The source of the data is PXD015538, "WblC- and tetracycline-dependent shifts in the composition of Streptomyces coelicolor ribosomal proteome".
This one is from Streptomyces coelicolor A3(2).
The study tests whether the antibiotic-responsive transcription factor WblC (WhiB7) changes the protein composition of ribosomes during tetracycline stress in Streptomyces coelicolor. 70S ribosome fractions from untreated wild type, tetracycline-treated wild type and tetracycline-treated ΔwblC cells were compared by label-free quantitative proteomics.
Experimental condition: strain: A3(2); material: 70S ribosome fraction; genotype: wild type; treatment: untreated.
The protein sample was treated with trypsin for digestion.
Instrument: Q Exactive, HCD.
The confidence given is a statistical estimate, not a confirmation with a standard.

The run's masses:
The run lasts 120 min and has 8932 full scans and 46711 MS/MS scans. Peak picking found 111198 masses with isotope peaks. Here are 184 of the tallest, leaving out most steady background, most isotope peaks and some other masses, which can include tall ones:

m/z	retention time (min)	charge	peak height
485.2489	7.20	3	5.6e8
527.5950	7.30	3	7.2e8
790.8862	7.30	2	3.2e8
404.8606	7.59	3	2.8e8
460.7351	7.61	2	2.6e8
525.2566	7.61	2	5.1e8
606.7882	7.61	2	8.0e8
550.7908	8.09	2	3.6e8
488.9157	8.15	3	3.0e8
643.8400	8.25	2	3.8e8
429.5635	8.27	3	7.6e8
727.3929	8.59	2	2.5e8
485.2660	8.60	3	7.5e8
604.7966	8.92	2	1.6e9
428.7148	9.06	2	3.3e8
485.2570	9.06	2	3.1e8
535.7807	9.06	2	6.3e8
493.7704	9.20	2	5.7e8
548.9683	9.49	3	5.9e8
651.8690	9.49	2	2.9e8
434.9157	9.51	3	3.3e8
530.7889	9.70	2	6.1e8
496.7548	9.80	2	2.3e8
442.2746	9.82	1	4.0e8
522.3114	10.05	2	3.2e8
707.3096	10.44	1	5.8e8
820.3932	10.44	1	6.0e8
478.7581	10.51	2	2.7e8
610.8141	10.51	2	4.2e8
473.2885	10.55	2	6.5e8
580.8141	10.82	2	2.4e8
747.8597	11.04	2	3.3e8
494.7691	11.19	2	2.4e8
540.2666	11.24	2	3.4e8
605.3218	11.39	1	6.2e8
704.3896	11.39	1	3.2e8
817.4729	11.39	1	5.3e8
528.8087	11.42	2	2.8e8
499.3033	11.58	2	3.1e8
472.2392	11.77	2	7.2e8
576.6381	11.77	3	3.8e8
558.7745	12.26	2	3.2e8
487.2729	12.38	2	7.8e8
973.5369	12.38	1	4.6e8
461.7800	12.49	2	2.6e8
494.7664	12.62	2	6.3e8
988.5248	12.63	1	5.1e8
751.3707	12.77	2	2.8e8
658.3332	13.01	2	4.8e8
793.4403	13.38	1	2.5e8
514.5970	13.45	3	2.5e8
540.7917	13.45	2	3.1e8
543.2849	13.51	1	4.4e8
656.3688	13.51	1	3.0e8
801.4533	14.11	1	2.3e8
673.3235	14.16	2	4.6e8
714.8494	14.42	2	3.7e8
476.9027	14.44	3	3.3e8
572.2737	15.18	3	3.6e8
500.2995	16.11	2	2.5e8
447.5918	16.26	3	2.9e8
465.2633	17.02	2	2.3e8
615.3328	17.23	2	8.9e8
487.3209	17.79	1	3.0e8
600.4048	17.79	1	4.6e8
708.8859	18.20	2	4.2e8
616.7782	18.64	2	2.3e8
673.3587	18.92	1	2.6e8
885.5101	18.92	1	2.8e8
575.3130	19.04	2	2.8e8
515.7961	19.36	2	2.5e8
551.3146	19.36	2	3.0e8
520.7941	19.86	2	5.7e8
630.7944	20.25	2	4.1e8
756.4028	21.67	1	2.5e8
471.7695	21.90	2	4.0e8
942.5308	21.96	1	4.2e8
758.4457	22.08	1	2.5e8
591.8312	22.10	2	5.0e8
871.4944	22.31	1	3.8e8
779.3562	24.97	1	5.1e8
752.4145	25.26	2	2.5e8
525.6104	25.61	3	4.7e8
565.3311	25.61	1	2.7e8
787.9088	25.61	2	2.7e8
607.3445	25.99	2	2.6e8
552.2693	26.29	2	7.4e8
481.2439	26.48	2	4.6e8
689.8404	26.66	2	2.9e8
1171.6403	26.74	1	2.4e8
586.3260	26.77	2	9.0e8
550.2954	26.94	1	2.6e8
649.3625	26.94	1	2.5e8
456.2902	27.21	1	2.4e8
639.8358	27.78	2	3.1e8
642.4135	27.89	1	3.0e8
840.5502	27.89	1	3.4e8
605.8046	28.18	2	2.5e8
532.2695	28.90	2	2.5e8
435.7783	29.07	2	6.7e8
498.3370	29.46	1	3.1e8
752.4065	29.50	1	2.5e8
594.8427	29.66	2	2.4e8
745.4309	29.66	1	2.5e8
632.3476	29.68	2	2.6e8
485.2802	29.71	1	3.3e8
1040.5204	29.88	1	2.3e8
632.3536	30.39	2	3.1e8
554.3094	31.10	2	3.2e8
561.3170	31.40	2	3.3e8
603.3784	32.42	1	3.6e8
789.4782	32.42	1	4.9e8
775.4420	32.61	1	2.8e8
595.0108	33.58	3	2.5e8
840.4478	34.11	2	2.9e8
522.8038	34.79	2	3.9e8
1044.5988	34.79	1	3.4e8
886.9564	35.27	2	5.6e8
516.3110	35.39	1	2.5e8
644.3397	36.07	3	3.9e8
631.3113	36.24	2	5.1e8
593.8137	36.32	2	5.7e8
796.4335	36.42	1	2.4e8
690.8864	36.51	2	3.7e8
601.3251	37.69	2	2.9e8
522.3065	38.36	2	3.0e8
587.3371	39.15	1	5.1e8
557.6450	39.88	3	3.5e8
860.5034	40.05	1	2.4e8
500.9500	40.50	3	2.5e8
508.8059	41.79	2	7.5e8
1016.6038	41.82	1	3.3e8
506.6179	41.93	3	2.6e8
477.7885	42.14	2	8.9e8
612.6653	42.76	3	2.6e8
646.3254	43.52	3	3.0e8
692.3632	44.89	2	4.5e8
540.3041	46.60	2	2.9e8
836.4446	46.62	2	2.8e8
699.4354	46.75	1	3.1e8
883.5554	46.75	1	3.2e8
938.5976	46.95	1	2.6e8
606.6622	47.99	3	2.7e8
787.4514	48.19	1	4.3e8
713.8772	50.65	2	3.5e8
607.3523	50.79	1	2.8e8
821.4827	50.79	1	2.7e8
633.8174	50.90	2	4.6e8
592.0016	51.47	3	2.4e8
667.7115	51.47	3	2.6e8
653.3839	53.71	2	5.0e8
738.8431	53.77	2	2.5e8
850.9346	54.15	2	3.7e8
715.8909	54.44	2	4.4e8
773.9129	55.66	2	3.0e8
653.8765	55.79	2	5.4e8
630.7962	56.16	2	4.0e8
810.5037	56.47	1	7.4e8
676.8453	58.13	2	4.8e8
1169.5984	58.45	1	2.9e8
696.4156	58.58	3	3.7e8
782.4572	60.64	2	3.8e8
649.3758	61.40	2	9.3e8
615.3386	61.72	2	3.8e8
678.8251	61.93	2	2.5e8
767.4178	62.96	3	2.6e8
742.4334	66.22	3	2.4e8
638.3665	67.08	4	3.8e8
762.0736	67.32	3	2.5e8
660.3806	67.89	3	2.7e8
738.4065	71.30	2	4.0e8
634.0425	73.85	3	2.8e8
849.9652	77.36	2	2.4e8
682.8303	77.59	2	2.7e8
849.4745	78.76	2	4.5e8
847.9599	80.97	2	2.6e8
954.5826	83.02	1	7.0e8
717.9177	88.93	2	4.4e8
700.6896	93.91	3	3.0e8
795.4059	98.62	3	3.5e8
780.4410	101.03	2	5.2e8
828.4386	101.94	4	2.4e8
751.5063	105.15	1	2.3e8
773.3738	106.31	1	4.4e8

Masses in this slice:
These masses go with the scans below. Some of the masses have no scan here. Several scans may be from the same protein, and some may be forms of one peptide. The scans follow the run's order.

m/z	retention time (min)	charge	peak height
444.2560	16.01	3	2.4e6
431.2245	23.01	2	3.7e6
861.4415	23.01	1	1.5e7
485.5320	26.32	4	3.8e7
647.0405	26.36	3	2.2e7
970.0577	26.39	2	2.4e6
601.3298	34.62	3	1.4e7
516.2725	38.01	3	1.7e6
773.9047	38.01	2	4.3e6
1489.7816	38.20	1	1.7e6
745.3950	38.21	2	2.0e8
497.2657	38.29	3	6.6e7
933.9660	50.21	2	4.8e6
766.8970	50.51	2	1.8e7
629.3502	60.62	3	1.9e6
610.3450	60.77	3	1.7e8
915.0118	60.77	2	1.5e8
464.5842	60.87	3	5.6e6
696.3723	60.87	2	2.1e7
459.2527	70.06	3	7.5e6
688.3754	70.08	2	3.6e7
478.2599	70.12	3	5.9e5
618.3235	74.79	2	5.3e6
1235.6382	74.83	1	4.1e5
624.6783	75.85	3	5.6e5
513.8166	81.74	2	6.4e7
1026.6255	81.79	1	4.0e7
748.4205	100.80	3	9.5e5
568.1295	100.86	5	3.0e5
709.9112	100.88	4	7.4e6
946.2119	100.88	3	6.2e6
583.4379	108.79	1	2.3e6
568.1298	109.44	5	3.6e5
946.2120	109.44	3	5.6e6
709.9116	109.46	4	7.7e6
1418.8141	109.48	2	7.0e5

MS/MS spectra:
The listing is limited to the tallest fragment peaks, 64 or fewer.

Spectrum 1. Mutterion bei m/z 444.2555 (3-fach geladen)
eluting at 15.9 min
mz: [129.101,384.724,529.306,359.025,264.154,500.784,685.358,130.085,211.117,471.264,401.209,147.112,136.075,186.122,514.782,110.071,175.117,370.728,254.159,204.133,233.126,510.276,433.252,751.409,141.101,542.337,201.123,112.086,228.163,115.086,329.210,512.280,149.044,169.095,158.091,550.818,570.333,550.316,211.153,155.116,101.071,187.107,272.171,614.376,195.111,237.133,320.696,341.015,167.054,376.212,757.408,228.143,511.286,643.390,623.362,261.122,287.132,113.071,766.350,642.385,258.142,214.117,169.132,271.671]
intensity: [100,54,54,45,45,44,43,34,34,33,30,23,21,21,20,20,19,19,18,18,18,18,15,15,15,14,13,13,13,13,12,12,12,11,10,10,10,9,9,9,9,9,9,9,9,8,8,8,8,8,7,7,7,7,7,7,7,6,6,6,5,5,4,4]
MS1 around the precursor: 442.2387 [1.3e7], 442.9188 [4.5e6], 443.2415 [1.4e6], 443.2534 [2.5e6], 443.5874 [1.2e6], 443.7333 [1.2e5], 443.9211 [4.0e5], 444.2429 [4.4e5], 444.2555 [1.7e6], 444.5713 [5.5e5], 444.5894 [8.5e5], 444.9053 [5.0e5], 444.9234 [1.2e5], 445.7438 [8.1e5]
Candidate: RVRDLQPYVGK
Confidence: 0.99
Protein: Small ribosomal subunit protein bS1 (rpsA, Q9S2K5)
Peak labels: 147.112 (y1); 204.133 (y2); 264.154 (b4++); 320.696 (b5++); 384.724 (b6++); 433.252 (b7++); 514.782 (b8++); 129.101 (y1-H2O); 130.085 (y1-NH3); 186.122 (y2-H2O); 187.107 (y2-NH3); 510.276 (b4-NH3); 623.362 (b5-NH3); 751.409 (b6-NH3); 376.212 (b6-NH3++); 101.071 (Q immonium); 112.086 (R-NH3 immonium); 136.075 (Y immonium)

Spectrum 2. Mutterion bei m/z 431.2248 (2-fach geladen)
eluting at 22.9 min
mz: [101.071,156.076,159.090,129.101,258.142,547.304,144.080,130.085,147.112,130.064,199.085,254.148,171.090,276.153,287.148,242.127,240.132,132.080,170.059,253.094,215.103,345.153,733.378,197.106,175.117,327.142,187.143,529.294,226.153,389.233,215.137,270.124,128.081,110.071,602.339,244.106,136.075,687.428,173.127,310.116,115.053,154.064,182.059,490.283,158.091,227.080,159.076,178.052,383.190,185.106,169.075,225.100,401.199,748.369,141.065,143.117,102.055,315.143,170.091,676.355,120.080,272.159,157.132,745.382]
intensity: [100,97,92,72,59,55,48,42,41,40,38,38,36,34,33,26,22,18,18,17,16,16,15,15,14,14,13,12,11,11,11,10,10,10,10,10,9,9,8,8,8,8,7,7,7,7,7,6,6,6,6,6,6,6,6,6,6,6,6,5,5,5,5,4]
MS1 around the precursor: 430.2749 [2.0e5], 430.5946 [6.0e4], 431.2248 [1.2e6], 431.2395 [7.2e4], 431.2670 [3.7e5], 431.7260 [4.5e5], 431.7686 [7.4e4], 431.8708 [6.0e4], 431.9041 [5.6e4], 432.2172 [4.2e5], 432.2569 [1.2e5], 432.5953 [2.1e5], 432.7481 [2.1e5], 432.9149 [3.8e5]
Candidate: (+57.02)-AWGTIEK
Confidence: 0.85
Protein: Small ribosomal subunit protein bS1 (rpsA, Q9S2K5)
Peak labels: 147.112 (y1); 276.153 (y2); 389.233 (y3); 490.283 (y4); 547.304 (y5); 733.378 (y6); 315.143 (b2); 129.101 (y1-H2O); 130.085 (y1-NH3); 258.142 (y2-H2O); 529.294 (y5-H2O); 101.071 (a1); 287.148 (a2); 254.148 (int GTI-H2O); 272.159 (int GTI); 327.142 (int WGT-H2O); 345.153 (int WGT); 401.199 (int GTIE); 102.055 (E immonium); 159.090 (W immonium)

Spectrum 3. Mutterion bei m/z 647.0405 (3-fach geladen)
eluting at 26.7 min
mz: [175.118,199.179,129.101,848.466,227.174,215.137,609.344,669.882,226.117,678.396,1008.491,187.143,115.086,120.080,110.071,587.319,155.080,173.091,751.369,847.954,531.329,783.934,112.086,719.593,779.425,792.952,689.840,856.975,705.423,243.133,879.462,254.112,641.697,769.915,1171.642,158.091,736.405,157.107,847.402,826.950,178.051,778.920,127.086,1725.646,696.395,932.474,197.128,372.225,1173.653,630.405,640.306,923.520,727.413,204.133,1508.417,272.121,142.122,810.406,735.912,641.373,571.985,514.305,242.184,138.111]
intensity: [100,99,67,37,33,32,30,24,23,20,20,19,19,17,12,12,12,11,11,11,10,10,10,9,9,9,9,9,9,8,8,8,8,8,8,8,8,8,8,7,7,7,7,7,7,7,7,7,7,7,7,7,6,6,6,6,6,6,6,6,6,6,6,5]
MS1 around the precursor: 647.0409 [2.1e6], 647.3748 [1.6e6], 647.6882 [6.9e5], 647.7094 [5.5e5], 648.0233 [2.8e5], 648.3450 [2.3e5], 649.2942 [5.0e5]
Candidate: IIELDKNRNNVVLSRR
Confidence: 0.90
Protein: Small ribosomal subunit protein bS1 (rpsA, Q9S2K5)
Peak labels: 175.118 (y1); 531.329 (y4); 630.405 (y5); 678.396 (y11++); 735.912 (y12++); 856.975 (y14++); 609.344 (y15+++); 227.174 (b2); 157.107 (y1-H2O); 158.091 (y1-NH3); 514.305 (y4-NH3); 669.882 (y11-NH3++); 783.934 (y13-NH3++); 848.466 (y14-NH3++); 199.179 (a2); 641.373 (precursor-NH3+++); 215.137 (int IE-CO); 243.133 (int IE); 112.086 (R-NH3 immonium)

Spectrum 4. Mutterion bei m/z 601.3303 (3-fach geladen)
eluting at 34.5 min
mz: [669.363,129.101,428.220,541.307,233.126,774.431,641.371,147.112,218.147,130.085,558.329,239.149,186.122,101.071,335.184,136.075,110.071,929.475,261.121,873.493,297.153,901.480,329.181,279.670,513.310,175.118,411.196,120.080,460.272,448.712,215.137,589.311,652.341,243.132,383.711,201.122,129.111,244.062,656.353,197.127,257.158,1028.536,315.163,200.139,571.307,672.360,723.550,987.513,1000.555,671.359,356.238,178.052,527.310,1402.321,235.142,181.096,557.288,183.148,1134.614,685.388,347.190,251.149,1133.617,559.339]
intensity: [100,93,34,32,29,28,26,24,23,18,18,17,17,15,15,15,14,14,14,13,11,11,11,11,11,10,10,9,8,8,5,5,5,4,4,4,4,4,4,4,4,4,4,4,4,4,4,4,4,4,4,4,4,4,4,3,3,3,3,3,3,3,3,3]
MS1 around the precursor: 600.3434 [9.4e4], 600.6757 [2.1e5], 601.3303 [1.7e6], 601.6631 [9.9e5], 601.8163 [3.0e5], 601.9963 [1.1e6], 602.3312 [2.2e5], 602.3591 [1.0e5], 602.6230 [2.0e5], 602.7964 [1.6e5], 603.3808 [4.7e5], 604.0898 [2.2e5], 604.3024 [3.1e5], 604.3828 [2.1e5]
Candidate: (+57.02)-VRDLQPYVGKELEAK
Confidence: 0.70
Protein: Small ribosomal subunit protein bS1 (rpsA, Q9S2K5), if the peptide is right
Peak labels: 147.112 (y1); 218.147 (y2); 347.190 (y3); 460.272 (y4); 589.311 (y5); 774.431 (y7); 873.493 (y8); 1133.617 (y10); 428.220 (b3); 541.307 (b4); 669.363 (b5); 335.184 (b5++); 383.711 (b6++); 929.475 (b7); 1028.536 (b8); 130.085 (y1-NH3); 200.139 (y2-H2O); 201.122 (y2-NH3); 329.181 (y3-H2O); 571.307 (y5-H2O); 411.196 (b3-NH3); 652.341 (b5-NH3); 129.101 (a1); 513.310 (a4); 641.371 (a5); 901.480 (precursor++); 186.122 (int GK); 215.137 (int EL-CO); 233.126 (int PY-CO); 243.132 (int EL); 261.121 (int PY); 297.153 (int GKE-H2O); 315.163 (int GKE); 101.071 (Q immonium); 129.111 (R immonium); 136.075 (Y immonium); 1134.614 (y10 isotope)

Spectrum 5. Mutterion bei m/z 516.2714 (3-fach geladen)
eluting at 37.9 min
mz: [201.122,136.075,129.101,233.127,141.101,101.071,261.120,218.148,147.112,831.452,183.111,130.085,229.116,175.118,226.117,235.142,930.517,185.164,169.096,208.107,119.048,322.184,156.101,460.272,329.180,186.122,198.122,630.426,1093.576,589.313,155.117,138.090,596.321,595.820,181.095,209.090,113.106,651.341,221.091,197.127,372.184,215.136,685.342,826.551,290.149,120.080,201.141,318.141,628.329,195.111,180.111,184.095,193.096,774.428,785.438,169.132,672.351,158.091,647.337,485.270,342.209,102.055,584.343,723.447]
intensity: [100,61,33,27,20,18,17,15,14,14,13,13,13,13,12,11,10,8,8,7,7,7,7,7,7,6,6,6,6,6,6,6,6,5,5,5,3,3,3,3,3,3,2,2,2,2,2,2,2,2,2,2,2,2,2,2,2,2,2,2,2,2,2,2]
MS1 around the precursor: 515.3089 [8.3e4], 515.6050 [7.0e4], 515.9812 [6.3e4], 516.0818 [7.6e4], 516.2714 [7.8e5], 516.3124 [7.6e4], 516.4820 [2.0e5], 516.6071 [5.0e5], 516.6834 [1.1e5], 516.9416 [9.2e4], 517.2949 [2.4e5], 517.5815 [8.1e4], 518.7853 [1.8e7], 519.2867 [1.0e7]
Candidate: DLQPYVGK(+57.02)ELEAK
Confidence: 0.75
Protein: Small ribosomal subunit protein bS1 (rpsA, Q9S2K5), if the peptide is right
Peak labels: 147.112 (y1); 218.148 (y2); 460.272 (y4); 589.313 (y5); 774.428 (y6); 831.452 (y7); 930.517 (y8); 1093.576 (y9); 595.820 (y10++); 229.116 (b2); 129.101 (y1-H2O); 130.085 (y1-NH3); 651.341 (y11-NH3++); 201.122 (a2); 329.180 (a3); 198.122 (int QP-CO); 226.117 (int QP); 233.127 (int PY-CO); 261.120 (int PY); 342.209 (int VGK(+57.02)); 372.184 (int GK(+57.02)E); 485.270 (int GK(+57.02)EL); 101.071 (Q immonium); 102.055 (E immonium); 136.075 (Y immonium); 596.321 (y10++ isotope)

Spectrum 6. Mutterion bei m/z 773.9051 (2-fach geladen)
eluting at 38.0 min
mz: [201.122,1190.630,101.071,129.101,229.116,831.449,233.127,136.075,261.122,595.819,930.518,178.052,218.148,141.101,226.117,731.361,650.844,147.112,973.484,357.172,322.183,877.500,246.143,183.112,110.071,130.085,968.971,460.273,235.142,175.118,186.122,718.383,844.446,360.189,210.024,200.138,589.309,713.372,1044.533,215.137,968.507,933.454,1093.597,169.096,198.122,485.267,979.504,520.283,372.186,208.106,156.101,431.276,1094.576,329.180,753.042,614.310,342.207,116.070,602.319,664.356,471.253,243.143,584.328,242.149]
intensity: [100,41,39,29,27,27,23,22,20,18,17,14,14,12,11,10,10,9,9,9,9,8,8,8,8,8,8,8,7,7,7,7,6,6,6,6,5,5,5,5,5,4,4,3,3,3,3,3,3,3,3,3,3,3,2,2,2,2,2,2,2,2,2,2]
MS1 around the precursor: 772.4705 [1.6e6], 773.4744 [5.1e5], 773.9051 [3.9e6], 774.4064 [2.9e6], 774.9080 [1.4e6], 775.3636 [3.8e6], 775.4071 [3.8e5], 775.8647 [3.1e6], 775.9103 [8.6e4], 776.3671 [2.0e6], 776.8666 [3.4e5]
Candidate: DLQPYVGK(+57.02)ELEAK
Confidence: 0.70
Protein: Small ribosomal subunit protein bS1 (rpsA, Q9S2K5), if the peptide is right
Peak labels: 147.112 (y1); 218.148 (y2); 460.273 (y4); 589.309 (y5); 831.449 (y7); 930.518 (y8); 1190.630 (y10); 595.819 (y10++); 229.116 (b2); 357.172 (b3); 129.101 (y1-H2O); 130.085 (y1-NH3); 200.138 (y2-H2O); 650.844 (y11-H2O++); 201.122 (a2); 329.180 (a3); 198.122 (int QP-CO); 226.117 (int QP); 233.127 (int PY-CO); 242.149 (int LQ); 243.143 (int GK(+57.02)); 261.122 (int PY); 360.189 (int PYV); 372.186 (int GK(+57.02)E); 471.253 (int VGK(+57.02)E); 485.267 (int GK(+57.02)EL); 731.361 (int PYVGK(+57.02)E); 101.071 (Q immonium); 136.075 (Y immonium)

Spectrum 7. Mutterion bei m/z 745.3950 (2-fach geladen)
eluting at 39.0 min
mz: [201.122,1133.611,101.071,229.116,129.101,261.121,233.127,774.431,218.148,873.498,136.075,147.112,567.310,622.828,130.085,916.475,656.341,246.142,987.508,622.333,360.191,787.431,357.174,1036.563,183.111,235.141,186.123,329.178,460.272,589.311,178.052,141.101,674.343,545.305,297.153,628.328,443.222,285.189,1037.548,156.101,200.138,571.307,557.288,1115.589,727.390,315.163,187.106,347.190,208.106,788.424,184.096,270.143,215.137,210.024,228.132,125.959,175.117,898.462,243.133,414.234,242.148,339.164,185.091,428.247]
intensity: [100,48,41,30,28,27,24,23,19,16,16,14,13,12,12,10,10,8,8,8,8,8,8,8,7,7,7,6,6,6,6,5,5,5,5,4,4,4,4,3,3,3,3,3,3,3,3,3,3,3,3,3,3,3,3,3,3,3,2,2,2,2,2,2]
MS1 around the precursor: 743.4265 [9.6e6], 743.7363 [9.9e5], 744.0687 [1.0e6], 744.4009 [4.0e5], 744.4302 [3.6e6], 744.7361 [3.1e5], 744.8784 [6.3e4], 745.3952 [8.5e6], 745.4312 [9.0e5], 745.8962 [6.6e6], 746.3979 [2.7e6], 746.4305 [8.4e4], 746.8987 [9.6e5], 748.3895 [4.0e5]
Candidate: DLQPYVGKELEAK
Confidence: 0.99
Protein: Small ribosomal subunit protein bS1 (rpsA, Q9S2K5)
Peak labels: 147.112 (y1); 218.148 (y2); 347.190 (y3); 460.272 (y4); 589.311 (y5); 774.431 (y7); 873.498 (y8); 1036.563 (y9); 1133.611 (y10); 567.310 (y10++); 229.116 (b2); 357.174 (b3); 129.101 (y1-H2O); 130.085 (y1-NH3); 200.138 (y2-H2O); 571.307 (y5-H2O); 428.247 (y8-H2O++); 622.333 (y11-H2O++); 622.828 (y11-NH3++); 339.164 (b3-H2O); 201.122 (a2); 329.178 (a3); 186.123 (int GK); 215.137 (int EL-CO); 233.127 (int PY-CO); 242.148 (int LQ); 243.133 (int EL); 261.121 (int PY); 285.189 (int VGK); 297.153 (int GKE-H2O); 315.163 (int GKE); 360.191 (int PYV); 414.234 (int VGKE); 545.305 (int PYVGK); 674.343 (int PYVGKE); 101.071 (Q immonium); 136.075 (Y immonium)

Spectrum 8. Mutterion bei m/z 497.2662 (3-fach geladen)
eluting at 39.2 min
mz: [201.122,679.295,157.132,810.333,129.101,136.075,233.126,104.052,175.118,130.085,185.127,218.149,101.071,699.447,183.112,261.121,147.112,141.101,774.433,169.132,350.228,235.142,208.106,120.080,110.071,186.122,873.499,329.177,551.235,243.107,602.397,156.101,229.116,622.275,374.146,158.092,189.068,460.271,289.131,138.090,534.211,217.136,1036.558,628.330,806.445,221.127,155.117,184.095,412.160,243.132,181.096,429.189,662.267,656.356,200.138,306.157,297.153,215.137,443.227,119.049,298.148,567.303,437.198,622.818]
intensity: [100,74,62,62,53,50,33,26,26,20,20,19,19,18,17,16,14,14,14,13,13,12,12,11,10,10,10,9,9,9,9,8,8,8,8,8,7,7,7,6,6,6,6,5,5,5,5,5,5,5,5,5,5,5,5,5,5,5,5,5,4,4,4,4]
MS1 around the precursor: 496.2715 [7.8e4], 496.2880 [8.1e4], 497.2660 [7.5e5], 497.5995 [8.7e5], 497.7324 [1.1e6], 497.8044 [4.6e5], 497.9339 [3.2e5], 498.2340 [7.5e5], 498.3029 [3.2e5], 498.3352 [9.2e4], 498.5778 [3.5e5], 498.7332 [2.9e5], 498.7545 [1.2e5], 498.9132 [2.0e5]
Same neutral mass as scan 7, in a different charge state and at about the same time. Recurring here: scan 7's b2, y1, y2, y4, y7, y8, y9 and y10++.
Candidate: DLQPYVGKELEAK
Confidence: 0.99
Protein: Small ribosomal subunit protein bS1 (rpsA, Q9S2K5)
Peak labels: 147.112 (y1); 218.149 (y2); 460.271 (y4); 774.433 (y7); 873.499 (y8); 1036.558 (y9); 567.303 (y10++); 229.116 (b2); 129.101 (y1-H2O); 130.085 (y1-NH3); 200.138 (y2-H2O); 622.818 (y11-NH3++); 437.198 (b4-NH3); 201.122 (a2); 329.177 (a3); 101.071 (Q immonium); 136.075 (Y immonium)
Probable co-eluting peptide: ALMGANMMR, charge 2, m/z 497.73; its peaks: 175.118 (y1); 185.127 (b2); 306.157 (y2); 551.235 (y4); 622.275 (y5); 679.295 (y6); 810.333 (y7)

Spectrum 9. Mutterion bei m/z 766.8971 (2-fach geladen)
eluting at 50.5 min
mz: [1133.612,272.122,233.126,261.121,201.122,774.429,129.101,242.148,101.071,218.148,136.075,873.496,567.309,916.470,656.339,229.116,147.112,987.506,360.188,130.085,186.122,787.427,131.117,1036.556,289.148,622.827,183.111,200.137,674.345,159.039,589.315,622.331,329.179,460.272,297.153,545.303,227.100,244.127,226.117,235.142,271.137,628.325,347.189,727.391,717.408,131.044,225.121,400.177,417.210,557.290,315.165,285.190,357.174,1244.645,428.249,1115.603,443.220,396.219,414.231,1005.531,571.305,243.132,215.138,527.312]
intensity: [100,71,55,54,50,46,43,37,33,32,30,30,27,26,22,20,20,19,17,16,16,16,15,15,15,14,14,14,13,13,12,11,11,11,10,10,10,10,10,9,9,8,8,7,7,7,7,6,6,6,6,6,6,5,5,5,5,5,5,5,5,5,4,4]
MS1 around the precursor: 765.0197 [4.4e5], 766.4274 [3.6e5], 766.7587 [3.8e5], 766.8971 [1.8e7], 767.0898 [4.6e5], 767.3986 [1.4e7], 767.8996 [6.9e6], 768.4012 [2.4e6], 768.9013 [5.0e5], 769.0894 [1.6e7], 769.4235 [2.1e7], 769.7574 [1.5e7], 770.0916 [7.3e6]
Relative to scan 8, the neutral mass is about 43.00 Da heavier. The peaks in common include that scan's y1, y2, y4, y7, y8, y9 and y10++. Shifted by that mass: scan 8's b2 to 272.122.
Candidate: (+43.01)-DLQPYVGKELEAK
Confidence: 0.90
Protein: Small ribosomal subunit protein bS1 (rpsA, Q9S2K5)
Peak labels: 147.112 (y1); 218.148 (y2); 347.189 (y3); 460.272 (y4); 589.315 (y5); 717.408 (y6); 774.429 (y7); 873.496 (y8); 1036.556 (y9); 1133.612 (y10); 567.309 (y10++); 159.039 (b1); 272.122 (b2); 400.177 (b3); 129.101 (y1-H2O); 130.085 (y1-NH3); 200.137 (y2-H2O); 201.122 (y2-NH3); 329.179 (y3-H2O); 571.305 (y5-H2O); 428.249 (y8-H2O++); 1115.603 (y10-H2O); 1244.645 (y11-NH3); 622.331 (y11-H2O++); 622.827 (y11-NH3++); 131.044 (a1); 244.127 (a2); 186.122 (int GK); 215.138 (int EL-CO); 225.121 (int EL-H2O); 226.117 (int QP); 233.126 (int PY-CO); 242.148 (int LQ); 243.132 (int EL); 261.121 (int PY); 285.190 (int VGK); 297.153 (int GKE-H2O); 315.165 (int GKE); 360.188 (int PYV); 414.231 (int VGKE); 417.210 (int PYVG); 545.303 (int PYVGK); 674.345 (int PYVGKE); 101.071 (Q immonium); 136.075 (Y immonium)

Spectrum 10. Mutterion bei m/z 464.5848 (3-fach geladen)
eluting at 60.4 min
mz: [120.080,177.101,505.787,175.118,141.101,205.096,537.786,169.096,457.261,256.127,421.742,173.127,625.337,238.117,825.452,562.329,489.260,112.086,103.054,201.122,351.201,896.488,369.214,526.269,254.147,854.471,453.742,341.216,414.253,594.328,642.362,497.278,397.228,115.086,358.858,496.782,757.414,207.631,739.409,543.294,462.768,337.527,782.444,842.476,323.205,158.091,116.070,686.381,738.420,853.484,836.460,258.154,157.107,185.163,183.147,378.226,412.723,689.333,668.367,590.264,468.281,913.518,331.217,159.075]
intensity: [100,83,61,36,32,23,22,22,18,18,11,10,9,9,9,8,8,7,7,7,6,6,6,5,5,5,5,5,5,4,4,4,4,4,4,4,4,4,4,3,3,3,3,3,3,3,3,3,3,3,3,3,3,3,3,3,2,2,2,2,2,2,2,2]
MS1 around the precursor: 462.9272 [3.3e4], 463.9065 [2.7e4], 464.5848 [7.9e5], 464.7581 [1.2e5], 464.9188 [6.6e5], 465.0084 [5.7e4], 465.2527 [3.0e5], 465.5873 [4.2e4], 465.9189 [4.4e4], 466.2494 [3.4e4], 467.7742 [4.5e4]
Candidate: GFLPASLVEM(+15.99)RR
Confidence: 0.99
Protein: Small ribosomal subunit protein bS1 (rpsA, Q9S2K5)
Peak labels: 175.118 (y1); 331.217 (y2); 453.742 (y7++); 489.260 (y8++); 537.786 (y9++); 358.858 (y9+++); 594.328 (y10++); 205.096 (b2); 686.381 (b7); 157.107 (y1-H2O); 158.091 (y1-NH3); 414.253 (y3-CH4SO); 543.294 (y4-CH4SO); 590.264 (y4-NH3); 642.362 (y5-CH4SO); 689.333 (y5-NH3); 842.476 (y7-CH4SO); 421.742 (y7-CH4SO++); 913.518 (y8-CH4SO); 457.261 (y8-CH4SO++); 505.787 (y9-CH4SO++); 562.329 (y10-CH4SO++); 668.367 (b7-H2O); 896.488 (b9-H2O); 177.101 (a2); 141.101 (int PA-CO); 159.075 (int AS); 169.096 (int PA); 173.127 (int SL-CO); 201.122 (int SL); 238.117 (int PAS-H2O); 256.127 (int PAS); 369.214 (int LPAS); 468.281 (int PASLV); 112.086 (R-NH3 immonium); 120.080 (F immonium)

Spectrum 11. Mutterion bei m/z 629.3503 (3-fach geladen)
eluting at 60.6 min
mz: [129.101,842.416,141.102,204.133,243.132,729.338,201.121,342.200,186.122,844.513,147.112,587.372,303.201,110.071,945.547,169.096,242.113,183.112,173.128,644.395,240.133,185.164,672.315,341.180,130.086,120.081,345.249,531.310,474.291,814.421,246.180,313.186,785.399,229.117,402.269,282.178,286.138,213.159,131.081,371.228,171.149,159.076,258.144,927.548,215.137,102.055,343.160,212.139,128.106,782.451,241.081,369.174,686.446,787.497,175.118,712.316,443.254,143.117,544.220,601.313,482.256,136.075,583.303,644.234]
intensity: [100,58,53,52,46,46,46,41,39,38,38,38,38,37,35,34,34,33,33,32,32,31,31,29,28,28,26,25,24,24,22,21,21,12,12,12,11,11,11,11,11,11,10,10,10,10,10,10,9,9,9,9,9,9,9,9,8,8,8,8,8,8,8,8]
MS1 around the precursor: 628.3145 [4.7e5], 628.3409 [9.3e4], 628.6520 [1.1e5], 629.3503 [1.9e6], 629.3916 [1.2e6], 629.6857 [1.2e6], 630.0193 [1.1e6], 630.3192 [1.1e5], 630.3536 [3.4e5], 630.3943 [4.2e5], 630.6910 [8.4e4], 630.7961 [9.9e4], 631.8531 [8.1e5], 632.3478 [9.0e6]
Candidate: (+57.02)-IKEEDGIVTGTVIEVVK
Confidence: 0.60
Other candidates: IK(+57.02)EEDGIVTGTVIEVVK - 0.05; IKEED(+57.02)GIVTGTVIEVVK - 0.05
Protein: Small ribosomal subunit protein bS1 (rpsA, Q9S2K5), if the peptide is right
Peak labels for the first candidate: 147.112 (y1); 246.180 (y2); 345.249 (y3); 173.128 (y3++); 474.291 (y4); 587.372 (y5); 686.446 (y6); 787.497 (y7); 844.513 (y8); 945.547 (y9); 672.315 (b5); 729.338 (b6); 842.416 (b7); 129.101 (y1-H2O); 130.086 (y1-NH3); 927.548 (y9-H2O); 282.178 (b2-NH3); 141.102 (b2-H2O++); 712.316 (b6-NH3); 143.117 (a1); 814.421 (a7); 240.133 (int VTG-H2O); 258.144 (int VTG); 286.138 (int DGI); 342.200 (int VIE); 371.228 (int GIVT); 102.055 (E immonium)

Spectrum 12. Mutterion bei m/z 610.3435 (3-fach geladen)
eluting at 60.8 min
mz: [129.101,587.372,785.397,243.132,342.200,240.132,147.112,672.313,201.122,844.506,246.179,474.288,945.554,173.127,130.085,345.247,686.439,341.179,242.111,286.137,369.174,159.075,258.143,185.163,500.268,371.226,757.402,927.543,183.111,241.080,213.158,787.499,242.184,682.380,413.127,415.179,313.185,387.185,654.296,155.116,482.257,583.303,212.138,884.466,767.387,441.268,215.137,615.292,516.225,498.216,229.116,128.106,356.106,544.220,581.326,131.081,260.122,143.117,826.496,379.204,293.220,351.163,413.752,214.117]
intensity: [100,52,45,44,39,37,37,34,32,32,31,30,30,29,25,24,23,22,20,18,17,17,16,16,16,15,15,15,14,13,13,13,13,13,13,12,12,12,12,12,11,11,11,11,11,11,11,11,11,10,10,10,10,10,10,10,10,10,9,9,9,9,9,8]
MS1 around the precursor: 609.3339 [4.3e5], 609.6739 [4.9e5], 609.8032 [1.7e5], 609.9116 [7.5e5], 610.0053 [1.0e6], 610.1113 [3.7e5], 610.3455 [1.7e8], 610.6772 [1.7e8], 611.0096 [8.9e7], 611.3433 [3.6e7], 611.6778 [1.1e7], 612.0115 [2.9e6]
Candidate: IKEEDGIVTGTVIEVVK
Confidence: 0.99
Protein: Small ribosomal subunit protein bS1 (rpsA, Q9S2K5)
Peak labels: 147.112 (y1); 246.179 (y2); 345.247 (y3); 173.127 (y3++); 474.288 (y4); 587.372 (y5); 686.439 (y6); 844.506 (y8); 945.554 (y9); 242.184 (b2); 371.226 (b3); 500.268 (b4); 615.292 (b5); 672.313 (b6); 785.397 (b7); 884.466 (b8); 129.101 (y1-H2O); 130.085 (y1-NH3); 826.496 (y8-H2O); 413.752 (y8-H2O++); 927.543 (y9-H2O); 482.257 (b4-H2O); 767.387 (b7-H2O); 757.402 (a7); 131.081 (int TG-CO); 159.075 (int TG); 183.111 (int VT-H2O); 185.163 (int IV-CO); 201.122 (int VT); 213.158 (int IV); 215.137 (int IE-CO); 229.116 (int EV); 240.132 (int KE-H2O); 242.111 (int TGT-H2O); 243.132 (int IE); 258.143 (int KE); 260.122 (int TGT); 286.137 (int DGI); 342.200 (int VIE); 369.174 (int KEE-H2O); 387.185 (int KEE); 415.179 (int EDGI); 441.268 (int VIEV)

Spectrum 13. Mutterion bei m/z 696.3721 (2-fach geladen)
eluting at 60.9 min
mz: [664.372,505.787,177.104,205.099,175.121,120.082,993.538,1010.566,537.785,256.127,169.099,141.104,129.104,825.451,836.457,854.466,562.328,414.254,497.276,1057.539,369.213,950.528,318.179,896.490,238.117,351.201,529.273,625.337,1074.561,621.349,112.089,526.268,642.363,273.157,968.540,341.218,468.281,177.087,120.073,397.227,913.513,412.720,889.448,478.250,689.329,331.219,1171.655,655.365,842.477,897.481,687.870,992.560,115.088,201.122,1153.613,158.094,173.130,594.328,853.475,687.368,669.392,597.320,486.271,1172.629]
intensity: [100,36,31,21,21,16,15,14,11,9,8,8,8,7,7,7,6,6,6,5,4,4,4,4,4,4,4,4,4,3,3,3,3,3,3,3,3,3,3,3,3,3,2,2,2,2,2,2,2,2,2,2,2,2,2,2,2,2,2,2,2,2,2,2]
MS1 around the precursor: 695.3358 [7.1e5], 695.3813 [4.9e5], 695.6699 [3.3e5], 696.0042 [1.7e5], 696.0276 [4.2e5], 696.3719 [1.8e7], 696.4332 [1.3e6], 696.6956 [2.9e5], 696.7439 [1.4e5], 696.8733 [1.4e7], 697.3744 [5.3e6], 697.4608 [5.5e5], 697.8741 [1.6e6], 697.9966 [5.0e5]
The same neutral mass as scan 10, at another charge. The peaks in common include scan 10's b2, y1, y2, y9++ and y10++.
Candidate: GFLPASLVEM(+15.99)RR
Confidence: 0.99
Protein: Small ribosomal subunit protein bS1 (rpsA, Q9S2K5)
Peak labels: 175.121 (y1); 331.219 (y2); 478.250 (y3); 1074.561 (y9); 537.785 (y9++); 594.328 (y10++); 205.099 (b2); 318.179 (b3); 486.271 (b5); 158.094 (y1-NH3); 414.254 (y3-CH4SO); 642.363 (y5-CH4SO); 689.329 (y5-NH3); 842.477 (y7-CH4SO); 889.448 (y7-NH3); 913.513 (y8-CH4SO); 1010.566 (y9-CH4SO); 1057.539 (y9-NH3); 505.787 (y9-CH4SO++); 529.273 (y9-NH3++); 562.328 (y10-CH4SO++); 397.227 (b4-H2O); 896.490 (b9-H2O); 177.104 (a2); 664.372 (precursor-CH4SO++); 687.368 (precursor-H2O++); 687.870 (precursor-NH3++); 238.117 (int PAS-H2O); 256.127 (int PAS); 369.213 (int LPAS); 468.281 (int PASLV); 597.320 (int PASLVE); 120.082 (F immonium)

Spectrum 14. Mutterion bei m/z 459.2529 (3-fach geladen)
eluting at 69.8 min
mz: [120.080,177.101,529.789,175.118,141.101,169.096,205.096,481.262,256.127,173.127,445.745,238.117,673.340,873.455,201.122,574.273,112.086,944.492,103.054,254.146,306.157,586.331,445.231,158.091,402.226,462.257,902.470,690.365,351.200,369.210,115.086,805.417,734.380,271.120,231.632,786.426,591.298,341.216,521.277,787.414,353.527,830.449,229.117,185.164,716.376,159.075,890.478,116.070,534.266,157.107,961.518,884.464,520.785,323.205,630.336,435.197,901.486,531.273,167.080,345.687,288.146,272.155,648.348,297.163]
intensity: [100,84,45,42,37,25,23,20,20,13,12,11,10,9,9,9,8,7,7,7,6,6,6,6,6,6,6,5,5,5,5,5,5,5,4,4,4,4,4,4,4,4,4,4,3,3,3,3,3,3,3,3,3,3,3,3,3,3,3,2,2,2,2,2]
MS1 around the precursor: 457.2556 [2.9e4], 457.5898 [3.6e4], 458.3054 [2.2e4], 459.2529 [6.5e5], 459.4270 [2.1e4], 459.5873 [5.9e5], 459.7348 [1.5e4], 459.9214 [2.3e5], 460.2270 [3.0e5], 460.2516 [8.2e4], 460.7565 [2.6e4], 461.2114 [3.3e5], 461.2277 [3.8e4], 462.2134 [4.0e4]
Compared with scan 13, this peptide measures about 15.99 Da lighter. The peaks in common include that scan's b2 and y1. Shifted by that mass, divided by the ion's charge: that scan's y3 to 462.257, y9++ to 529.789, y10++ to 586.331.
Candidate: GFLPASLVEMRR
Confidence: 0.99
Protein: Small ribosomal subunit protein bS1 (rpsA, Q9S2K5)
Peak labels: 175.118 (y1); 462.257 (y3); 231.632 (y3++); 591.298 (y4); 690.365 (y5); 345.687 (y5++); 402.226 (y6++); 890.478 (y7); 445.745 (y7++); 961.518 (y8); 481.262 (y8++); 529.789 (y9++); 353.527 (y9+++); 586.331 (y10++); 205.096 (b2); 157.107 (y1-H2O); 158.091 (y1-NH3); 445.231 (y3-NH3); 574.273 (y4-NH3); 673.340 (y5-NH3); 786.426 (y6-NH3); 873.455 (y7-NH3); 944.492 (y8-NH3); 520.785 (y9-H2O++); 521.277 (y9-NH3++); 177.101 (a2); 141.101 (int PA-CO); 159.075 (int AS); 169.096 (int PA); 173.127 (int SL-CO); 201.122 (int SL); 229.117 (int VE); 238.117 (int PAS-H2O); 256.127 (int PAS); 288.146 (int MR); 369.210 (int LPAS); 112.086 (R-NH3 immonium); 120.080 (F immonium)

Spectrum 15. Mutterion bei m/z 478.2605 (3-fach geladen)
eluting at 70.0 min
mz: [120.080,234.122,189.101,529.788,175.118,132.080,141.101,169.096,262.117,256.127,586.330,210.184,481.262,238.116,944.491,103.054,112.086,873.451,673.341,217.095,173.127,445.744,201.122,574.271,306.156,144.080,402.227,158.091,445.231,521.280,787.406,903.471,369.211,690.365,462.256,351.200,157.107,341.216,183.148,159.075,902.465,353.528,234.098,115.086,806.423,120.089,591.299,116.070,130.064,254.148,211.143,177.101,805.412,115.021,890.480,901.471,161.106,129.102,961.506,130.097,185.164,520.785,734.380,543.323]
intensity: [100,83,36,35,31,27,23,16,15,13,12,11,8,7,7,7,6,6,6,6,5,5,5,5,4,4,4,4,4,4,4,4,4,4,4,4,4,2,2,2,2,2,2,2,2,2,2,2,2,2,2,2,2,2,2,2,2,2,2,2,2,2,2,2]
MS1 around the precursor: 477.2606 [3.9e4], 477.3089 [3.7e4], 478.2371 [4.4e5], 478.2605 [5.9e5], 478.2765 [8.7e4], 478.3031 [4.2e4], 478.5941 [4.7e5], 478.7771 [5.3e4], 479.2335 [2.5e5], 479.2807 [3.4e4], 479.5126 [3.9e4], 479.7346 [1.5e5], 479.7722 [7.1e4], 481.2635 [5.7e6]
Compared with scan 14, the neutral mass is about 57.02 Da heavier. The peaks in common include that scan's y5, y6++, y7, y7++, y8++, y9++, y9+++ and y10++. Shifted by that mass: scan 14's b2 to 262.117.
Candidate: (+57.02)-GFLPASLVEMRR
Confidence: 0.65
Protein: Small ribosomal subunit protein bS1 (rpsA, Q9S2K5), if the peptide is right
Peak labels: 175.118 (y1); 462.256 (y3); 591.299 (y4); 690.365 (y5); 402.227 (y6++); 890.480 (y7); 445.744 (y7++); 481.262 (y8++); 529.788 (y9++); 353.528 (y9+++); 586.330 (y10++); 262.117 (b2); 157.107 (y1-H2O); 158.091 (y1-NH3); 445.231 (y3-NH3); 574.271 (y4-NH3); 673.341 (y5-NH3); 873.451 (y7-NH3); 944.491 (y8-NH3); 520.785 (y9-H2O++); 521.280 (y9-NH3++); 234.122 (a2); 141.101 (int PA-CO); 159.075 (int AS); 169.096 (int PA); 173.127 (int SL-CO); 183.148 (int LP-CO); 201.122 (int SL); 211.143 (int LP); 238.116 (int PAS-H2O); 256.127 (int PAS); 369.211 (int LPAS); 112.086 (R-NH3 immonium); 120.080 (F immonium)

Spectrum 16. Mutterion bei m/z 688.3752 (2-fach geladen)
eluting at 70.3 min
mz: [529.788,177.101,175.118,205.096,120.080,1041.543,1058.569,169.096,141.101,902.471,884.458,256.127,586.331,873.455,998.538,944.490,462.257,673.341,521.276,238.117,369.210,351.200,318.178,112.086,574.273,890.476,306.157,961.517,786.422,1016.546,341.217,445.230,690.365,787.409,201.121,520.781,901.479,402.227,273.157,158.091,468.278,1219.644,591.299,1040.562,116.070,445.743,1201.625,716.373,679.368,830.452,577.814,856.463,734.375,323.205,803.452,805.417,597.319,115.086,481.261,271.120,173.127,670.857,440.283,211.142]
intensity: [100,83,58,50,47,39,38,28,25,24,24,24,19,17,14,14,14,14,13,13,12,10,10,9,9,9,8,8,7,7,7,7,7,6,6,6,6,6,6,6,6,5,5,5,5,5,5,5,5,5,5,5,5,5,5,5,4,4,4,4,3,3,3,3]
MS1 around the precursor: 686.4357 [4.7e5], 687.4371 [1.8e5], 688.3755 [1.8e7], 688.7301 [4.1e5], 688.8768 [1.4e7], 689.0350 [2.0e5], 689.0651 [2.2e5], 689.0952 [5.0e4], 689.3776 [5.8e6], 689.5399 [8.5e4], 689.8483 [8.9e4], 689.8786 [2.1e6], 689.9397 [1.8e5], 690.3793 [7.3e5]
The same neutral mass as scan 14, in a different charge state and at about the same time. Shared peaks include that scan's y5, y6++, y7, y7++, y8, y8++, y9++ and y10++.
Candidate: GFLPASLVEMRR
Confidence: 0.99
Protein: Small ribosomal subunit protein bS1 (rpsA, Q9S2K5)
Peak labels: 175.118 (y1); 462.257 (y3); 591.299 (y4); 690.365 (y5); 803.452 (y6); 402.227 (y6++); 890.476 (y7); 445.743 (y7++); 961.517 (y8); 481.261 (y8++); 1058.569 (y9); 529.788 (y9++); 586.331 (y10++); 205.096 (b2); 318.178 (b3); 1201.625 (b11); 158.091 (y1-NH3); 445.230 (y3-NH3); 574.273 (y4-NH3); 673.341 (y5-NH3); 786.422 (y6-NH3); 873.455 (y7-NH3); 944.490 (y8-NH3); 1040.562 (y9-H2O); 1041.543 (y9-NH3); 520.781 (y9-H2O++); 521.276 (y9-NH3++); 577.814 (y10-NH3++); 177.101 (a2); 679.368 (precursor-H2O++); 141.101 (int PA-CO); 169.096 (int PA); 173.127 (int SL-CO); 201.121 (int SL); 211.142 (int LP); 238.117 (int PAS-H2O); 256.127 (int PAS); 369.210 (int LPAS); 468.278 (int PASLV); 597.319 (int PASLVE); 112.086 (R-NH3 immonium); 120.080 (F immonium)

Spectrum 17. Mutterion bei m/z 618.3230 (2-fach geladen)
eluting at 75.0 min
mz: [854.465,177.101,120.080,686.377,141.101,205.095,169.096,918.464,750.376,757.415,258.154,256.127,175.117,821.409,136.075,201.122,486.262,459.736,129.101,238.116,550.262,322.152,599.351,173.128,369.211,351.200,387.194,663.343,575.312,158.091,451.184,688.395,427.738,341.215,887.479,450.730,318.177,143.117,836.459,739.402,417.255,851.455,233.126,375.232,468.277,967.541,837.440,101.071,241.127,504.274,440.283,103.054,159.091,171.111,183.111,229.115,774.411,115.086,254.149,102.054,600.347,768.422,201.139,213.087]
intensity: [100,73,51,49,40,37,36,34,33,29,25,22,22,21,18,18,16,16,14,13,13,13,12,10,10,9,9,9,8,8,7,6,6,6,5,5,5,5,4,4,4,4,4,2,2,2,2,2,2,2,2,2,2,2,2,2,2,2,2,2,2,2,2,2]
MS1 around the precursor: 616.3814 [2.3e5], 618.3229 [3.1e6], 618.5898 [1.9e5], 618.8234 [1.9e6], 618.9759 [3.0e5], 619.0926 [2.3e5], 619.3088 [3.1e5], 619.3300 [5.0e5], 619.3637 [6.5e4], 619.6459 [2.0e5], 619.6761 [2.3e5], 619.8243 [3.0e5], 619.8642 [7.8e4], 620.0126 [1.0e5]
Compared with scan 13, this peptide measures about 156.10 Da lighter. Shared peaks include scan 13's b2, b3, b5 and y1. Shifted by that mass, divided by the ion's charge: scan 13's y3 to 322.152 (y2 here), y9 to 918.464 (y8 here), y9++ to 459.736 (y8++ here).
Candidate: GFLPASLVEM(+15.99)R
Confidence: 0.99
Protein: Small ribosomal subunit protein bS1 (rpsA, Q9S2K5)
Peak labels: 175.117 (y1); 322.152 (y2); 550.262 (y4); 663.343 (y5); 750.376 (y6); 821.409 (y7); 918.464 (y8); 459.736 (y8++); 205.095 (b2); 318.177 (b3); 486.262 (b5); 686.377 (b7); 158.091 (y1-NH3); 258.154 (y2-CH4SO); 387.194 (y3-CH4SO); 757.415 (y7-CH4SO); 854.465 (y8-CH4SO); 427.738 (y8-CH4SO++); 450.730 (y8-H2O++); 177.101 (a2); 141.101 (int PA-CO); 169.096 (int PA); 173.128 (int SL-CO); 183.111 (int SL-H2O); 201.122 (int SL); 229.115 (int VE); 238.116 (int PAS-H2O); 256.127 (int PAS); 369.211 (int LPAS); 468.277 (int PASLV); 102.054 (E immonium); 120.080 (F immonium)

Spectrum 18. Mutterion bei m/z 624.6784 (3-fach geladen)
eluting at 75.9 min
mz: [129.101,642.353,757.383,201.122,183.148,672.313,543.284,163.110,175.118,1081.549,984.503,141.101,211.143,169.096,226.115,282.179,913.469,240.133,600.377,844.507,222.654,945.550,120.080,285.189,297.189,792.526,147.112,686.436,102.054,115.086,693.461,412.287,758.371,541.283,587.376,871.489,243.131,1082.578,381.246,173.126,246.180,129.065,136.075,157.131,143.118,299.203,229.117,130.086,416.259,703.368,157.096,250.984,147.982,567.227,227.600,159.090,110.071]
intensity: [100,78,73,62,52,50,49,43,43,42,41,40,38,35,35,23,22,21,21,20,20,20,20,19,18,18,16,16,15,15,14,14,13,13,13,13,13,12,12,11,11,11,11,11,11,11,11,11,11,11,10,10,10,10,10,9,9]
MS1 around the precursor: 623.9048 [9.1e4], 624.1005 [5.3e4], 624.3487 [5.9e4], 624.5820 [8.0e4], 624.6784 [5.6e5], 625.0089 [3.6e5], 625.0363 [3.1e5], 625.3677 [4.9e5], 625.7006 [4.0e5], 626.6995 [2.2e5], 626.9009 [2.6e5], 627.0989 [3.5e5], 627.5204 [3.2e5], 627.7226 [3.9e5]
Compared with scan 12, this peptide measures about 43.00 Da heavier. The peaks in common include that scan's y1, y2, y3++, y5, y6, y8 and y9. Shifted by that mass: scan 12's b2 to 285.189, b4 to 543.284.
Candidate: (+43.01)-IKEEDGIVTGTVIEVVK
Confidence: 0.75
Other candidates: IK(+43.01)EEDGIVTGTVIEVVK - 0.10
Protein: Small ribosomal subunit protein bS1 (rpsA, Q9S2K5)
Peak labels for the first candidate: 147.112 (y1); 246.180 (y2); 173.126 (y3++); 587.376 (y5); 686.436 (y6); 844.507 (y8); 945.550 (y9); 157.096 (b1); 285.189 (b2); 543.284 (b4); 130.086 (y1-NH3); 129.101 (a1); 102.054 (E immonium)

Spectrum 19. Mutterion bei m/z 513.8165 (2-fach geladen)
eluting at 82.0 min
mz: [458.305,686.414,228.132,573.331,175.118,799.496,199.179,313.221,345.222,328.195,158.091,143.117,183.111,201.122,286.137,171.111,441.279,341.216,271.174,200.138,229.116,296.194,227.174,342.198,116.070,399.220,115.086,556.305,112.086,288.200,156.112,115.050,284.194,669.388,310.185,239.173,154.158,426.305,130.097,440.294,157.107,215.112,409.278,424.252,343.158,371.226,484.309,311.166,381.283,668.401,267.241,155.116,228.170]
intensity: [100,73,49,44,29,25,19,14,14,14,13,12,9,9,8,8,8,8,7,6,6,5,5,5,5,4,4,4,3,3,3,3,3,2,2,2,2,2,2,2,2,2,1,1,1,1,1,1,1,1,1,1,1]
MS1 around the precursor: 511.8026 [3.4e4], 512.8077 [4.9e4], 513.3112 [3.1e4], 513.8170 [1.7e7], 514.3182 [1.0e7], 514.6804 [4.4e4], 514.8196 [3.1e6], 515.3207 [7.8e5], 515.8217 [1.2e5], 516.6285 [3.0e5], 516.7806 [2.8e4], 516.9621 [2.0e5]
Candidate: GGLILDIGLR
Confidence: 0.99
Protein: Small ribosomal subunit protein bS1 (rpsA, Q9S2K5)
Peak labels: 175.118 (y1); 288.200 (y2); 345.222 (y3); 458.305 (y4); 573.331 (y5); 686.414 (y6); 799.496 (y7); 115.050 (b2); 228.132 (b3); 341.216 (b4); 157.107 (y1-H2O); 158.091 (y1-NH3); 271.174 (y2-NH3); 328.195 (y3-NH3); 440.294 (y4-H2O); 441.279 (y4-NH3); 556.305 (y5-NH3); 668.401 (y6-H2O); 669.388 (y6-NH3); 200.138 (a3); 313.221 (a4); 143.117 (int GL-CO); 171.111 (int GL); 199.179 (int LI-CO); 201.122 (int LD-CO); 227.174 (int LI); 229.116 (int LD); 284.194 (int GLI); 286.137 (int DIG); 342.198 (int ILD); 399.220 (int LDIG); 112.086 (R-NH3 immonium)

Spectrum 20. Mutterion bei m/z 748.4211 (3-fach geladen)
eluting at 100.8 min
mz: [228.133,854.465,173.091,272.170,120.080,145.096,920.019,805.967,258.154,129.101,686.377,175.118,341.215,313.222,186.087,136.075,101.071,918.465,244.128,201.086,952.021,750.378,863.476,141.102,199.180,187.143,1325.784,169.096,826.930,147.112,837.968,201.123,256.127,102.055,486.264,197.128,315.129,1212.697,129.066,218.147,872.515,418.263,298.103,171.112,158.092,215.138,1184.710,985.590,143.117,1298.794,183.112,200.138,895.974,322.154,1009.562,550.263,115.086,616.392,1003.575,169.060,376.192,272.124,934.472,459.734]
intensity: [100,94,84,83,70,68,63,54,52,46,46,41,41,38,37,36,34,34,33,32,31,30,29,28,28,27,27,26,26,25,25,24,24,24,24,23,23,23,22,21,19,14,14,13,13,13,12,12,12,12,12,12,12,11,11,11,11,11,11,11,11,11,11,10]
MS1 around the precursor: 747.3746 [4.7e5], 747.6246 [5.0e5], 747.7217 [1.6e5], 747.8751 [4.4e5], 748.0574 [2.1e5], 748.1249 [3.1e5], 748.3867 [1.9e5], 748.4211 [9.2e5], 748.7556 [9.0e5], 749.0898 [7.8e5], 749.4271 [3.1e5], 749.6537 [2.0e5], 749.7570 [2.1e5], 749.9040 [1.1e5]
Against scan 17, the neutral mass is about 1007.61 Da heavier. Shared peaks include scan 17's y1, y2, y4, y6, y8 and y8++. Shifted by that mass: scan 17's b2 to 1212.697 (b12 here), b3 to 1325.784 (b13 here).
Candidate: GGLILDIGLRGFLPASLVEM(+15.99)R
Confidence: 0.90
Protein: Small ribosomal subunit protein bS1 (rpsA, Q9S2K5)
Peak labels: 175.118 (y1); 322.154 (y2); 550.263 (y4); 750.378 (y6); 918.465 (y8); 459.734 (y8++); 837.968 (y15++); 952.021 (y17++); 228.133 (b3); 341.215 (b4); 1212.697 (b12); 1325.784 (b13); 158.092 (y1-NH3); 258.154 (y2-CH4SO); 486.264 (y4-CH4SO); 686.377 (y6-CH4SO); 854.465 (y8-CH4SO); 805.967 (y15-CH4SO++); 920.019 (y17-CH4SO++); 200.138 (a3); 313.222 (a4); 1184.710 (a12); 256.127 (int PAS); 102.055 (E immonium); 120.080 (F immonium)

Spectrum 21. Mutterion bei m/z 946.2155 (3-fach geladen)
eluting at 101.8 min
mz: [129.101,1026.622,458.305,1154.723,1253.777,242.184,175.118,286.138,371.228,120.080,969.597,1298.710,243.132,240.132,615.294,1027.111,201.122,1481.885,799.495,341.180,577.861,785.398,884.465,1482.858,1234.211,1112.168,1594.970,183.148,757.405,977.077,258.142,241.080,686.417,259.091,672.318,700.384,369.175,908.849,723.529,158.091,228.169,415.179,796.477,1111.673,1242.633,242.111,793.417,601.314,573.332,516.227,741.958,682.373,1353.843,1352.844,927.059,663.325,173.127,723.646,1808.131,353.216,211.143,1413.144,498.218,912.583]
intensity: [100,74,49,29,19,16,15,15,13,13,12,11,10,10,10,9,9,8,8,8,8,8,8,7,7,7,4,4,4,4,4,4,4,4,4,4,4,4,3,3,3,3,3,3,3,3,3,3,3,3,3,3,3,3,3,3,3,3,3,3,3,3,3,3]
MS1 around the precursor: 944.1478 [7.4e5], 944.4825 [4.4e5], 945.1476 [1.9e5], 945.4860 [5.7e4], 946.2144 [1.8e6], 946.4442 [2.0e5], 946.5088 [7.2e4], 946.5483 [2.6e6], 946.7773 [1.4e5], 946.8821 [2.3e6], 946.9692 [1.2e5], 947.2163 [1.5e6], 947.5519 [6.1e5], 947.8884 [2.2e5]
Relative to scan 12, this peptide measures about 1007.62 Da heavier. Recurring here: that scan's b2, b3, b5, b6, b7 and b8. Shifted by that mass: that scan's y1 to 1154.723 (y11 here), y2 to 1253.777 (y12 here), y3 to 1352.844 (y13 here), y4 to 1481.885 (y14 here), y5 to 1594.970 (y15 here).
Candidate: IKEEDGIVTGTVIEVVKGGLILDIGLR
Confidence: 0.99
Protein: Small ribosomal subunit protein bS1 (rpsA, Q9S2K5)
Peak labels: 175.118 (y1); 458.305 (y4); 573.332 (y5); 686.417 (y6); 799.495 (y7); 912.583 (y8); 969.597 (y9); 1026.622 (y10); 1154.723 (y11); 577.861 (y11++); 1253.777 (y12); 1352.844 (y13); 1481.885 (y14); 1594.970 (y15); 977.077 (y19++); 1111.673 (y22++); 242.184 (b2); 371.228 (b3); 615.294 (b5); 672.318 (b6); 785.398 (b7); 884.465 (b8); 1242.633 (b12); 158.091 (y1-NH3); 353.216 (b3-H2O); 757.405 (a7); 173.127 (int VT-CO); 201.122 (int VT); 228.169 (int VK); 240.132 (int KE-H2O); 241.080 (int EE-H2O); 243.132 (int IE); 258.142 (int KE); 259.091 (int EE); 286.138 (int DGI); 415.179 (int EDGI); 1112.168 (y22++ isotope); 1353.843 (y13 isotope)

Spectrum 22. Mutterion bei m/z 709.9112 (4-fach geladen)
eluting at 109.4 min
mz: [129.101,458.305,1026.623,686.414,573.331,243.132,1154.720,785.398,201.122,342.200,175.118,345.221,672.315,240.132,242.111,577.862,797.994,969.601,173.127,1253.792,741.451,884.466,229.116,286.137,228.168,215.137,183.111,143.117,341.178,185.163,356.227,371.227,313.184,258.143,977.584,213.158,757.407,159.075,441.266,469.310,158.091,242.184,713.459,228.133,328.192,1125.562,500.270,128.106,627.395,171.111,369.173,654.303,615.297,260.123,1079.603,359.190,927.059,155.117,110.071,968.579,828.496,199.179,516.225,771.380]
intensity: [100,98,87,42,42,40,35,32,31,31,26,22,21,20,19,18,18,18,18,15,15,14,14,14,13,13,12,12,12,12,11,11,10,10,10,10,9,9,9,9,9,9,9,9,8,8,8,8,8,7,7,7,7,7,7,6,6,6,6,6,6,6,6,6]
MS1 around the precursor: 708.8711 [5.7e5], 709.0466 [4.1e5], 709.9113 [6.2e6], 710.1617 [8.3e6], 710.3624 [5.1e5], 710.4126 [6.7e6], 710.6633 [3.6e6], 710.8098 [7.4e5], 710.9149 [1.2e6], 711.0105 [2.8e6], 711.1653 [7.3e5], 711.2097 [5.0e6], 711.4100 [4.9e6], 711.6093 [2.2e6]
Same neutral mass as scan 21, at another charge, but 8 min later. Shared peaks include scan 21's y4, y5, y6, y9, y10, y11, y11++ and y12.
Candidate: IKEEDGIVTGTVIEVVKGGLILDIGLR
Confidence: 0.99
Protein: Small ribosomal subunit protein bS1 (rpsA, Q9S2K5)
Peak labels: 175.118 (y1); 345.221 (y3); 458.305 (y4); 573.331 (y5); 686.414 (y6); 969.601 (y9); 1026.623 (y10); 1154.720 (y11); 577.862 (y11++); 1253.792 (y12); 627.395 (y12++); 741.451 (y14++); 797.994 (y15++); 242.184 (b2); 371.227 (b3); 500.270 (b4); 615.297 (b5); 672.315 (b6); 785.398 (b7); 884.466 (b8); 158.091 (y1-NH3); 328.192 (y3-NH3); 968.579 (y19-NH3++); 654.303 (b6-H2O); 1125.562 (b11-H2O); 757.407 (a7); 143.117 (int GI-CO); 159.075 (int TG); 171.111 (int GI); 173.127 (int VT-CO); 183.111 (int VT-H2O); 185.163 (int IV-CO); 201.122 (int VT); 213.158 (int IV); 215.137 (int IE-CO); 228.133 (int GGL); 228.168 (int VK); 229.116 (int EV); 240.132 (int KE-H2O); 242.111 (int TGT-H2O); 243.132 (int IE); 258.143 (int KE); 260.123 (int TGT); 286.137 (int DGI); 342.200 (int VIE); 356.227 (int KGGL); 359.190 (int VTGT); 441.266 (int VIEV)

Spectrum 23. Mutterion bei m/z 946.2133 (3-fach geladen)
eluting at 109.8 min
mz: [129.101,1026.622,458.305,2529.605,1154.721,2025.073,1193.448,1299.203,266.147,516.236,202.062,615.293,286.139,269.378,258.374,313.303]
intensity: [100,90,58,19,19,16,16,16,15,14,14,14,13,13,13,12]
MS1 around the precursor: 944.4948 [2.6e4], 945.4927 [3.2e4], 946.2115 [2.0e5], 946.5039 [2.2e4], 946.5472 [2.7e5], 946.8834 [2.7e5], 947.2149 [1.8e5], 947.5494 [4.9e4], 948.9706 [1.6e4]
The same neutral mass as scan 22, in a different charge state and at about the same time. The peaks in common include that scan's b5, y4, y10 and y11.
Candidate: IKEEDGIVTGTVIEVVKGGLILDIGLR
Confidence: 0.60
Protein: Small ribosomal subunit protein bS1 (rpsA, Q9S2K5), if the peptide is right
Peak labels: 458.305 (y4); 1026.622 (y10); 1154.721 (y11); 615.293 (b5); 286.139 (int DGI)

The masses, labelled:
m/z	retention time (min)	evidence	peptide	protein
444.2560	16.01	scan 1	RVRDLQPYVGK	rpsA
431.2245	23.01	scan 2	(+57.02)-AWGTIEK	rpsA
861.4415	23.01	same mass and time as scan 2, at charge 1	(+57.02)-AWGTIEK	rpsA
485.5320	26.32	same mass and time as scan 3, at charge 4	IIELDKNRNNVVLSRR	rpsA
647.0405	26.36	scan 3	IIELDKNRNNVVLSRR	rpsA
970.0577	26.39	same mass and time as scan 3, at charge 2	IIELDKNRNNVVLSRR	rpsA
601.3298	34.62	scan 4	(+57.02)-VRDLQPYVGKELEAK (uncertain)	rpsA, if the peptide is right
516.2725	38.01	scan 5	DLQPYVGK(+57.02)ELEAK (uncertain)	rpsA, if the peptide is right
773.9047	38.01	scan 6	DLQPYVGK(+57.02)ELEAK (uncertain)	rpsA, if the peptide is right
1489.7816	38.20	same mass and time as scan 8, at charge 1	DLQPYVGKELEAK	rpsA
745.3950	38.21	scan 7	DLQPYVGKELEAK	rpsA
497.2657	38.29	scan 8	DLQPYVGKELEAK	rpsA
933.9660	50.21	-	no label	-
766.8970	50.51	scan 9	(+43.01)-DLQPYVGKELEAK	rpsA
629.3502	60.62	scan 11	(+57.02)-IKEEDGIVTGTVIEVVK (uncertain)	rpsA, if the peptide is right
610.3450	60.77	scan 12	IKEEDGIVTGTVIEVVK	rpsA
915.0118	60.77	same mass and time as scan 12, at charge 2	IKEEDGIVTGTVIEVVK	rpsA
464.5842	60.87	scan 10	GFLPASLVEM(+15.99)RR	rpsA
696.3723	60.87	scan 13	GFLPASLVEM(+15.99)RR	rpsA
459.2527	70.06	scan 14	GFLPASLVEMRR	rpsA
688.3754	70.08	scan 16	GFLPASLVEMRR	rpsA
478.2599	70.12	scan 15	(+57.02)-GFLPASLVEMRR (uncertain)	rpsA, if the peptide is right
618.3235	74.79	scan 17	GFLPASLVEM(+15.99)R	rpsA
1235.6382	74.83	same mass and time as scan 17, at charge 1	GFLPASLVEM(+15.99)R	rpsA
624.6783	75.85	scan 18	(+43.01)-IKEEDGIVTGTVIEVVK (site uncertain)	rpsA
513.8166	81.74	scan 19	GGLILDIGLR	rpsA
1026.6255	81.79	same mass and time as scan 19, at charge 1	GGLILDIGLR	rpsA
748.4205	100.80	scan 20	GGLILDIGLRGFLPASLVEM(+15.99)R	rpsA
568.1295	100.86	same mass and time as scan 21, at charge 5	IKEEDGIVTGTVIEVVKGGLILDIGLR	rpsA
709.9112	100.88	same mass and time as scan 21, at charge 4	IKEEDGIVTGTVIEVVKGGLILDIGLR	rpsA
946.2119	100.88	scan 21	IKEEDGIVTGTVIEVVKGGLILDIGLR	rpsA
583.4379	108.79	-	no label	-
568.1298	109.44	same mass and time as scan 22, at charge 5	IKEEDGIVTGTVIEVVKGGLILDIGLR	rpsA
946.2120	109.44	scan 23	IKEEDGIVTGTVIEVVKGGLILDIGLR (uncertain)	rpsA, if the peptide is right
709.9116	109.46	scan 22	IKEEDGIVTGTVIEVVKGGLILDIGLR	rpsA
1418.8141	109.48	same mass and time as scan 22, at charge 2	IKEEDGIVTGTVIEVVKGGLILDIGLR	rpsA

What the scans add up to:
- Scans 1, 2, 3, 7, 8, 9, 10, 12, 13, 14, 16, 17, 18, 19, 20, 21 and 22: 10 peptides of Small ribosomal subunit protein bS1 (rpsA, Q9S2K5). These scans cover residues 115-191 of its 502 residues. Scans 4, 5, 6, 11, 15 and 23 may belong here too.